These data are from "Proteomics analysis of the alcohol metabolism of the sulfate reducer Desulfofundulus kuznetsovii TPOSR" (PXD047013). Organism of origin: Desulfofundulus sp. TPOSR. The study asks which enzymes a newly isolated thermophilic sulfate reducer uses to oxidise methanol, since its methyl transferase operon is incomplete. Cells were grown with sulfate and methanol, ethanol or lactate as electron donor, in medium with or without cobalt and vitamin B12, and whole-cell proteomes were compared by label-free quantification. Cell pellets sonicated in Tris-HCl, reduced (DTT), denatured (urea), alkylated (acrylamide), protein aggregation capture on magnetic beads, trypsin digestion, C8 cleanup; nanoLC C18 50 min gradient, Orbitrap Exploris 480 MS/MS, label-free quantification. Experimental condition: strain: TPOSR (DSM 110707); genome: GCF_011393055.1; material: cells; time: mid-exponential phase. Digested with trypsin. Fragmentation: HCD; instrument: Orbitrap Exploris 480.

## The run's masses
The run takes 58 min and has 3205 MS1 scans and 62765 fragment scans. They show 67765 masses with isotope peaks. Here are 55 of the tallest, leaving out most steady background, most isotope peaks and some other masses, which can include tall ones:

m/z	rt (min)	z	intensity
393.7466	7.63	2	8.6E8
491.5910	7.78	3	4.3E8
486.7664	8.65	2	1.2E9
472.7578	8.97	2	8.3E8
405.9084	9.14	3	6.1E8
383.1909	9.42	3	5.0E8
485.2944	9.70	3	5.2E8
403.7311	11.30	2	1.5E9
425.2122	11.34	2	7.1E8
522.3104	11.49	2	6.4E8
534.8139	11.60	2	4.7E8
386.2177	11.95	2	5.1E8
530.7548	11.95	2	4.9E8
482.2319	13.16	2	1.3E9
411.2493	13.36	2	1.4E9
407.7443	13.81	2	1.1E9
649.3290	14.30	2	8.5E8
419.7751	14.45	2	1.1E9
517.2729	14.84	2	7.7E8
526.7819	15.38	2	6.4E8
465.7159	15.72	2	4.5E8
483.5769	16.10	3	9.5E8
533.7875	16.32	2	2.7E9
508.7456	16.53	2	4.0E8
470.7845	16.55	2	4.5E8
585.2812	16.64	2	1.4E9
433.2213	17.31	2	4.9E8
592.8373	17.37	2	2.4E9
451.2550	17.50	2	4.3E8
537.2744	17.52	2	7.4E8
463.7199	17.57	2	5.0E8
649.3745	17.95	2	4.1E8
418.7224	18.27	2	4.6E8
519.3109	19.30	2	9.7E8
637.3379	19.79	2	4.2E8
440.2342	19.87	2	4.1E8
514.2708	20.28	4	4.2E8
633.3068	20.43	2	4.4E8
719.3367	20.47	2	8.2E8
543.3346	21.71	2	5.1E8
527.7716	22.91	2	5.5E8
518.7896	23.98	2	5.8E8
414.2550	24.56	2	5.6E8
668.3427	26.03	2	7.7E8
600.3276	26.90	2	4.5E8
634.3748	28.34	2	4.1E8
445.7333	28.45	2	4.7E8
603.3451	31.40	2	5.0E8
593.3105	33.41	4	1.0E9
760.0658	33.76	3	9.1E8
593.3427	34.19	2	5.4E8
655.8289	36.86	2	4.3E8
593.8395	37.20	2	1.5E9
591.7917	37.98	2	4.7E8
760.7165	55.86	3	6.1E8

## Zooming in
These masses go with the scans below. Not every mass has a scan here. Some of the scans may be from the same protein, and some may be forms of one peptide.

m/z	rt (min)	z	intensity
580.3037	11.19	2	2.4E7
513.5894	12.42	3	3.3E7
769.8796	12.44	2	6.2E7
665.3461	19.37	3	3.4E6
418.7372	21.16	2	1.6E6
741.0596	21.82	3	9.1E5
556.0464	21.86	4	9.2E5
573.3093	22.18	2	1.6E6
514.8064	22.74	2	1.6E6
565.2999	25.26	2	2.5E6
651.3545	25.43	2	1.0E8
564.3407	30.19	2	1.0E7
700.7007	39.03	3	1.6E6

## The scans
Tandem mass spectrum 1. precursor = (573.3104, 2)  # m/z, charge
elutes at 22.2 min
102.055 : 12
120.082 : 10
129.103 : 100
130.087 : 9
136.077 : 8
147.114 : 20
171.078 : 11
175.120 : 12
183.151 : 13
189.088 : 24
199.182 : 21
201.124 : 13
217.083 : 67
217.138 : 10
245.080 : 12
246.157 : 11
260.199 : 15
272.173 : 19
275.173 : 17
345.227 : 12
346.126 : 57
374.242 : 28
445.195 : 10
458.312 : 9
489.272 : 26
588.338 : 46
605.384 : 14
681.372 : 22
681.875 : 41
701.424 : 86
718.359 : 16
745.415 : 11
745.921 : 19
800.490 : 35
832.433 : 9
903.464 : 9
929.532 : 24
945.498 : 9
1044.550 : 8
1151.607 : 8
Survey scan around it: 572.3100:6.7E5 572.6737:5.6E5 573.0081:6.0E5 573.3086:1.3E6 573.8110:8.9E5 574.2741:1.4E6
Best match: TDEVLVDVGAK
Chance of being right: 99%
From: 4-hydroxy-3-methylbut-2-enyl diphosphate reductase (ispH, A0A1M6HHQ0, Desulfofundulus thermosubterraneus)
What each peak is:
  129.103 y1-18
  701.424 y7
  217.083 b2
  346.126 b3
  588.338 y6
  800.490 y8
  374.242 y4
  489.272 y5
  189.088 a2
  929.532 y9
  147.114 y1
  275.173 y3
  201.124 y2-17
  102.055 E immonium
  245.080 int. DE
  445.195 b4
  130.087 y1-17

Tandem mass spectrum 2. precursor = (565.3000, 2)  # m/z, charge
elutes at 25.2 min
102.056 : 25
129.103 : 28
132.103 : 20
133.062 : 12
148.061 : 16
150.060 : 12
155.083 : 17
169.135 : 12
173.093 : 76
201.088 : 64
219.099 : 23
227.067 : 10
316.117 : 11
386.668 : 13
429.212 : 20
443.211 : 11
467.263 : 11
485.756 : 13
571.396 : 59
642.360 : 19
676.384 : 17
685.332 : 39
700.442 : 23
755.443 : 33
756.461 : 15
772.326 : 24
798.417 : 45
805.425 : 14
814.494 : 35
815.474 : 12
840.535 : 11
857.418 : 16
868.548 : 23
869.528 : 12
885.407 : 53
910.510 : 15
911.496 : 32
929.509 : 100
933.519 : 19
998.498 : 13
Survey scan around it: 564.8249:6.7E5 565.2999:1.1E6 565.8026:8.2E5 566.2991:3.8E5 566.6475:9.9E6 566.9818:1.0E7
Best match: AEDNEGRLIL
Chance of being right: 99%
From: 4-hydroxy-3-methylbut-2-enyl diphosphate reductase (ispH, A0A1M6HHQ0, Desulfofundulus thermosubterraneus)
What each peak is:
  929.509 y8
  173.093 a2
  201.088 b2
  571.396 y5
  885.407 b8
  814.494 y7
  911.496 y8-18
  102.056 E immonium
  772.326 b7
  700.442 y6
  132.103 y1
  857.418 a8
  386.668 b7^2
  998.498 b9
  443.211 b8^2
  316.117 b3

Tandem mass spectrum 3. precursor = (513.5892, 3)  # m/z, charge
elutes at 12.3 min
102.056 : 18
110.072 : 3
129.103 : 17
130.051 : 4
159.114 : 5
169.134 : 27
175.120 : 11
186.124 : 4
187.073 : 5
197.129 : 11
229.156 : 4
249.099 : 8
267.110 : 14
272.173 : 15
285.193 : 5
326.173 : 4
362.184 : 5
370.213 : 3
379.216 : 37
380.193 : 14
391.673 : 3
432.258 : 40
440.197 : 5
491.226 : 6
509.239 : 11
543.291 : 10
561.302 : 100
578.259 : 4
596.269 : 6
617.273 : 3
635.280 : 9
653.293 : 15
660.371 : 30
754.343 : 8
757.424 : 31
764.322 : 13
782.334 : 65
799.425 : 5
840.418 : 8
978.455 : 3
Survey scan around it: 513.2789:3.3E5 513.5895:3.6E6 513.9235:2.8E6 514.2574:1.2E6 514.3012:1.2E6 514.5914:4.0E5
Best match: EHLESGEPVEGTVR
Chance of being right: 99%
From: 4-hydroxy-3-methylbut-2-enyl diphosphate reductase (ispH, A0A1M6HHQ0, Desulfofundulus thermosubterraneus)
What each peak is:
  561.302 y5
  782.334 b7
  432.258 y4
  379.216 y7^2
  757.424 y7
  660.371 y6
  169.134 int. PV-28
  102.056 a1
  653.293 b6
  267.110 b2
  380.193 b3
  764.322 b7-18
  509.239 b4
  175.120 y1
  197.129 int. PV
  543.291 y5-18
  635.280 b6-18
  249.099 b2-18
  754.343 a7
  491.226 b4-18
  596.269 b5
  187.073 int. GE
  362.184 b3-18
  440.197 b8^2
  578.259 b5-18
  326.173 int. EPV
  110.072 H immonium
  391.673 b7^2
  370.213 y7-18^2
  978.455 b9

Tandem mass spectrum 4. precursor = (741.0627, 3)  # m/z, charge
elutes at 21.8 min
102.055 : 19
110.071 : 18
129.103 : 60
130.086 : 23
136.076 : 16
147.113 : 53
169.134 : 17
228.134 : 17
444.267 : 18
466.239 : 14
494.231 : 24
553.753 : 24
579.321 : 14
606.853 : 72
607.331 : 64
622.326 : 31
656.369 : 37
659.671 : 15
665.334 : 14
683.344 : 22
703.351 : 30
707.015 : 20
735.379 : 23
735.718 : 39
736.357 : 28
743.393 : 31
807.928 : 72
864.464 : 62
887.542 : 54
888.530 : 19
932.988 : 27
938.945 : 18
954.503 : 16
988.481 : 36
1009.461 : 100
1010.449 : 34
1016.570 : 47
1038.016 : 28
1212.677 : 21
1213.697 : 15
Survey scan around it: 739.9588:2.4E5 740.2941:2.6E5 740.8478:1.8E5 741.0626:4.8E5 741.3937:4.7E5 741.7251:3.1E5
Best match: LNEHLESGEPVEGTVREVVK
Chance of being right: 90%
From: 4-hydroxy-3-methylbut-2-enyl diphosphate reductase (ispH, A0A1M6HHQ0, Desulfofundulus thermosubterraneus)
What each peak is:
  1009.461 b9
  807.928 y15^2
  606.853 y11^2
  607.331 b5
  864.464 y16^2
  129.103 y1-18
  887.542 y8
  147.113 y1
  1016.570 y9
  735.718 parent-17^3 iso1
  988.481 b18^2
  622.326 y17^3
  743.393 y14^2
  736.357 b6
  1038.016 b19^2
  932.988 y17^2
  494.231 b4
  553.753 b10^2
  130.086 y1-17
  735.379 parent-17^3
  1212.677 y11
  102.055 E immonium
  444.267 y8^2
  938.945 b17^2
  110.071 H immonium
  228.134 b2
  466.239 a4
  579.321 a5

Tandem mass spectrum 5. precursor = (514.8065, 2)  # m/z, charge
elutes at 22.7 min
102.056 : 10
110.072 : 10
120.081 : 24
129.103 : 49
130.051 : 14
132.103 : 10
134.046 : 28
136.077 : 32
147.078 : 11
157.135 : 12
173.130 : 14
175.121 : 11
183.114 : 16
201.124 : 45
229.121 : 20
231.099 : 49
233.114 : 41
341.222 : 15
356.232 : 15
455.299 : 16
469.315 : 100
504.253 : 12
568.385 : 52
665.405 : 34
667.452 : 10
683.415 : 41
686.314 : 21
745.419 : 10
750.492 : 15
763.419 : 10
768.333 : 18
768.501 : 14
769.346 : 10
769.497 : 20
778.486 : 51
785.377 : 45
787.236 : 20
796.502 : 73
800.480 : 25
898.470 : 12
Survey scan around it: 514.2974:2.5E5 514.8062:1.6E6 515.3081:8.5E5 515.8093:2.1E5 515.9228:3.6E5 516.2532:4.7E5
Best match: EVVKGGLLVD
Chance of being right: 75%
Alternatives: anything else (25%)
From: 4-hydroxy-3-methylbut-2-enyl diphosphate reductase (ispH, A0A1M6HHQ0, Desulfofundulus thermosubterraneus), if the peptide is right
What each peak is:
  796.502 b8
  778.486 b8-18
  201.124 a2
  683.415 b7
  233.114 y2
  665.405 b7-18
  134.046 y1
  800.480 y8
  229.121 b2
  356.232 int. KGGL
  341.222 int. GGLL
  768.501 a8
  102.056 a1

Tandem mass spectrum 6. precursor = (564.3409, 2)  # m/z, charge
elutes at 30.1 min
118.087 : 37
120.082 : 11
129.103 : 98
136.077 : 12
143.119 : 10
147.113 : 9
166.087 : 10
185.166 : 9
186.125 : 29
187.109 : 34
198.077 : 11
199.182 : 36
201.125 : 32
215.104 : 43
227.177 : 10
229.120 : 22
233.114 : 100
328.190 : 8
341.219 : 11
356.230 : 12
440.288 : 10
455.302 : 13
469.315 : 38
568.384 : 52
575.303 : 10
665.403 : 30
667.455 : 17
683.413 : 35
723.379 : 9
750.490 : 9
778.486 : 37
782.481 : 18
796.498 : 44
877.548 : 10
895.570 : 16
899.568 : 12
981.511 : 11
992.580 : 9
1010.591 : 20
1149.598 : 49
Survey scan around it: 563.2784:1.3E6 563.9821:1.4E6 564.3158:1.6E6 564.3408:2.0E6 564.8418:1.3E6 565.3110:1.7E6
Best match: EVVKGGLLVDV
Chance of being right: 99%
From: 4-hydroxy-3-methylbut-2-enyl diphosphate reductase (ispH, A0A1M6HHQ0, Desulfofundulus thermosubterraneus)
What each peak is:
  233.114 y2
  796.498 b8
  215.104 y2-18
  778.486 b8-18
  118.087 y1
  199.182 int. LL-28
  683.413 b7
  201.125 a2
  665.403 b7-18
  186.125 int. KG
  229.120 b2
  1010.591 b10
  782.481 y8-18
  895.570 b9
  356.230 int. KGGL
  899.568 y9
  341.219 int. GGLL
  877.548 b9-18
  227.177 int. LL
  992.580 b10-18
  328.190 b3

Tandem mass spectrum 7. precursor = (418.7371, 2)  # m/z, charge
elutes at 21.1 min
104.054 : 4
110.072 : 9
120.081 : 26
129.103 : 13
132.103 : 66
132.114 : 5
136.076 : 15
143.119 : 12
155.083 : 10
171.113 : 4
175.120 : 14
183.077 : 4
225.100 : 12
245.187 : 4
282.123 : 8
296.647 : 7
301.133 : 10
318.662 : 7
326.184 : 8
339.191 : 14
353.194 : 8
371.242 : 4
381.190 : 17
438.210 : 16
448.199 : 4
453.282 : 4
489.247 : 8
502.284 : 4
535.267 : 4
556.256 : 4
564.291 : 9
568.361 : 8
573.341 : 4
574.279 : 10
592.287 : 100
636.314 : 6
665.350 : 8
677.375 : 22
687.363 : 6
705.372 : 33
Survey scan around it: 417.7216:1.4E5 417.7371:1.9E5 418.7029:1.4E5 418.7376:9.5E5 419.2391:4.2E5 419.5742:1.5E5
Best match: SHGVGPGIL
Chance of being right: 99%
From: 4-hydroxy-3-methylbut-2-enyl diphosphate reductase (ispH, A0A1M6HHQ0, Desulfofundulus thermosubterraneus)
What each peak is:
  592.287 b7
  132.103 y1
  705.372 b8
  677.375 a8
  381.190 b4
  438.210 b5
  225.100 b2
  143.119 int. GI-28
  155.083 int. GP
  574.279 b7-18
  564.291 a7
  110.072 H immonium
  282.123 b3
  353.194 b8^2
  296.647 b7^2
  687.363 b8-18
  245.187 y2
  535.267 b6
  171.113 int. GI

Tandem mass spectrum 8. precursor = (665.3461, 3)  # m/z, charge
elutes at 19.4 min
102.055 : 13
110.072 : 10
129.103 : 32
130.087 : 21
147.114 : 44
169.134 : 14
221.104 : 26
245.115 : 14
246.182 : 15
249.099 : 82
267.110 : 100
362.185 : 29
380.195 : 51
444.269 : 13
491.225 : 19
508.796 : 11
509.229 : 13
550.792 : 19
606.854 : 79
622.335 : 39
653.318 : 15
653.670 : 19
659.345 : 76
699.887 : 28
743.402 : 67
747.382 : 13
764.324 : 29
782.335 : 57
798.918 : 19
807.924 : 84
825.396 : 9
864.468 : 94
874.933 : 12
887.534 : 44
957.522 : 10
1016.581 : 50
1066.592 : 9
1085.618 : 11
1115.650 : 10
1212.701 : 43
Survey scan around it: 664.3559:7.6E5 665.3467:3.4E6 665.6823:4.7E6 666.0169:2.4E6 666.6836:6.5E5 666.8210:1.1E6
Compared with scan 4, this peptide measures about 227.15 Da lighter. Recurring here: that scan's y8^2, y9, y11, y11^2, y14^2, y15^2, y16^2 and y17^3.
Best match: EHLESGEPVEGTVREVVK
Chance of being right: 99%
From: 4-hydroxy-3-methylbut-2-enyl diphosphate reductase (ispH, A0A1M6HHQ0, Desulfofundulus thermosubterraneus)
What each peak is:
  267.110 b2
  864.468 y16^2
  807.924 y15^2
  249.099 b2-18
  606.854 y11^2
  659.345 parent-18^3
  743.402 y14^2
  782.335 b7
  380.195 b3
  1016.581 y9
  887.534 y8
  147.114 y1
  1212.701 y11
  622.335 y17^3
  129.103 y1-18
  362.185 b3-18
  764.324 b7-18
  699.887 y13^2
  130.087 y1-17
  798.918 y15-18^2
  491.225 b4-18
  246.182 y2
  444.269 y8^2
  102.055 a1
  874.933 b16^2
  508.796 y9^2
  1115.650 y10
  110.072 H immonium
  825.396 b15^2

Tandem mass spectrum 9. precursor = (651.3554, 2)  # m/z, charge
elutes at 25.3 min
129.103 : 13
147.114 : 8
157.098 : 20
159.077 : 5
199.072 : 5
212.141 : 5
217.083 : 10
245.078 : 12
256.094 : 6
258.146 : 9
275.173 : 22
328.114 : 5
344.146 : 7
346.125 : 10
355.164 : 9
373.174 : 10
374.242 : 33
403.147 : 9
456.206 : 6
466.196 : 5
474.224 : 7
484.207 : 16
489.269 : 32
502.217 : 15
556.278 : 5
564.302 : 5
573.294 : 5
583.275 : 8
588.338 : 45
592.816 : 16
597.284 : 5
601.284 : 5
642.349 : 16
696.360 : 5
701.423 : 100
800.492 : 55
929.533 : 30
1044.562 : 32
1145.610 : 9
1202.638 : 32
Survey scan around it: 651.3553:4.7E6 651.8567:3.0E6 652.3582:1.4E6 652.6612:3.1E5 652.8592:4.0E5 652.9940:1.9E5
Against scan 1, the neutral mass is about 156.09 Da heavier. Recurring here: that scan's y1, y3, y4, y5, y6, y7, y8 and y9. Shifted by that mass: scan 1's b2 to 373.174 (b4 here), b3 to 502.217 (b5 here), b4 to 601.284 (b6 here).
Best match: VGTDEVLVDVGAK
Chance of being right: 99%
From: 4-hydroxy-3-methylbut-2-enyl diphosphate reductase (ispH, A0A1M6HHQ0, Desulfofundulus thermosubterraneus)
What each peak is:
  701.423 y7
  800.492 y8
  588.338 y6
  374.242 y4
  1202.638 y12
  489.269 y5
  1044.562 y10
  929.533 y9
  275.173 y3
  157.098 b2
  484.207 b5-18
  642.349 parent-18^2
  592.816 y12-18^2
  502.217 b5
  129.103 a2
  245.078 int. DE
  373.174 b4
  217.083 int. TD
  346.125 int. TDE
  403.147 int. GTDE
  1145.610 y11
  355.164 b4-18
  258.146 b3
  583.275 b6-18
  147.114 y1
  474.224 a5
  344.146 int. DEV
  601.284 b6
  564.302 y11-18^2
  696.360 b7-18
  199.072 int. TD-18
  573.294 a6
  328.114 int. TDE-18
  159.077 int. GT

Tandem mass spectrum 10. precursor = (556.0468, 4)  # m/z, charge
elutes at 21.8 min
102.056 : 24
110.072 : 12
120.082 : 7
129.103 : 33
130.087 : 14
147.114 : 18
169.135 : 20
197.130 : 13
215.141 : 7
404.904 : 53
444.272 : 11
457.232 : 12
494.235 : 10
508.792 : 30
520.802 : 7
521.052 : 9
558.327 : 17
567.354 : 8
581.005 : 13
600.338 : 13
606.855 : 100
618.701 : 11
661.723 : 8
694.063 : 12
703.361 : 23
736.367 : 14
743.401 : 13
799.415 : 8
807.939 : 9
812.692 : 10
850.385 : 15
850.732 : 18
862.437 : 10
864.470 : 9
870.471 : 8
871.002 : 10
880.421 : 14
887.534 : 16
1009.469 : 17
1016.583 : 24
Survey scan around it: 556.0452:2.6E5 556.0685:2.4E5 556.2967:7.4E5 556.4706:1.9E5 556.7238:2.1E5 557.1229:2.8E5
The same neutral mass as scan 4, in a different charge state and at about the same time. Recurring here: scan 4's y1, y8, y8^2, y9, y11^2, y14^2, y15^2 and y16^2.
Best match: LNEHLESGEPVEGTVREVVK
Chance of being right: 90%
From: 4-hydroxy-3-methylbut-2-enyl diphosphate reductase (ispH, A0A1M6HHQ0, Desulfofundulus thermosubterraneus)
What each peak is:
  606.855 y11^2
  404.904 y11^3
  129.103 y1-18
  508.792 y9^2
  1016.583 y9
  102.056 E immonium
  703.361 y19^3
  169.135 int. PV-28
  147.114 y1
  558.327 y10^2
  1009.469 b9
  887.534 y8
  736.367 b6
  880.421 b8
  130.087 y1-17
  743.401 y14^2
  197.130 int. PV
  110.072 H immonium
  444.272 y8^2
  494.235 b4
  807.939 y15^2
  864.470 y16^2
  799.415 y15-17^2

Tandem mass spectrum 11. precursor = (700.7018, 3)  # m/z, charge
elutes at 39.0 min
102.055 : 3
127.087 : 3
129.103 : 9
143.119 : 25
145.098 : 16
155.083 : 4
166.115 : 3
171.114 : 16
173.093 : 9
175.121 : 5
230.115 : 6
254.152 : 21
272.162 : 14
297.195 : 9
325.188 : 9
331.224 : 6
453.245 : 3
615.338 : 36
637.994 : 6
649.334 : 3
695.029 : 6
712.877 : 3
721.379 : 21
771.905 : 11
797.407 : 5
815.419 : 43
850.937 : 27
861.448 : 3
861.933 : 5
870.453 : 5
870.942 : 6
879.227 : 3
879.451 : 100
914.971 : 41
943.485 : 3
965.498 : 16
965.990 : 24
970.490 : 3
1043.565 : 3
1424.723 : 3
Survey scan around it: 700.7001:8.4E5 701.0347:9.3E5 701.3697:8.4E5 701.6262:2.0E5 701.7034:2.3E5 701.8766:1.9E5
Best match: GLTAGASTPDWIIEEVERR
Chance of being right: 99%
From: 4-hydroxy-3-methylbut-2-enyl diphosphate reductase (ispH, A0A1M6HHQ0, Desulfofundulus thermosubterraneus)
What each peak is:
  879.451 y15^2
  815.419 y13^2
  914.971 y16^2
  615.338 y9^2
  850.937 y14^2
  143.119 a2
  721.379 y11^2
  254.152 b3-18
  145.098 int. TA-28
  171.114 b2
  965.498 y17^2
  272.162 b3
  771.905 y12^2
  173.093 int. TA
  325.188 b4-18
  331.224 y2
  230.115 int. TAG
  695.029 parent-17^3
  870.942 y15-17^2
  870.453 y15-18^2
  175.121 y1
  155.083 int. TA-18
  102.055 E immonium
  166.115 y2^2
  712.877 y11-17^2
  1424.723 y11-17
  453.245 b6-18

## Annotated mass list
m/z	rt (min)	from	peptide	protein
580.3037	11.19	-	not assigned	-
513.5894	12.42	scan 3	EHLESGEPVEGTVR	ispH
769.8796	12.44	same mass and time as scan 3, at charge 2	EHLESGEPVEGTVR	ispH
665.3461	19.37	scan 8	EHLESGEPVEGTVREVVK	ispH
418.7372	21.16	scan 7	SHGVGPGIL	ispH
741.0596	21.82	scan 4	LNEHLESGEPVEGTVREVVK	ispH
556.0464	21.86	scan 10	LNEHLESGEPVEGTVREVVK	ispH
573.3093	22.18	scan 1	TDEVLVDVGAK	ispH
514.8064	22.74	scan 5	EVVKGGLLVD (uncertain)	ispH, if the peptide is right
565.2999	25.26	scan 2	AEDNEGRLIL	ispH
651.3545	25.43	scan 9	VGTDEVLVDVGAK	ispH
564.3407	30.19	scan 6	EVVKGGLLVDV	ispH
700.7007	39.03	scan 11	GLTAGASTPDWIIEEVERR	ispH

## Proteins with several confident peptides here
- Scans 1, 2, 3, 4, 6, 7, 8, 9, 10 and 11: 9 peptides of 4-hydroxy-3-methylbut-2-enyl diphosphate reductase (ispH, A0A1M6HHQ0, Desulfofundulus thermosubterraneus). These scans cover residues 51-59, 234-252, 355-367, 402-411 and 425-451 of its 709 residues. Scan 5 may belong here too.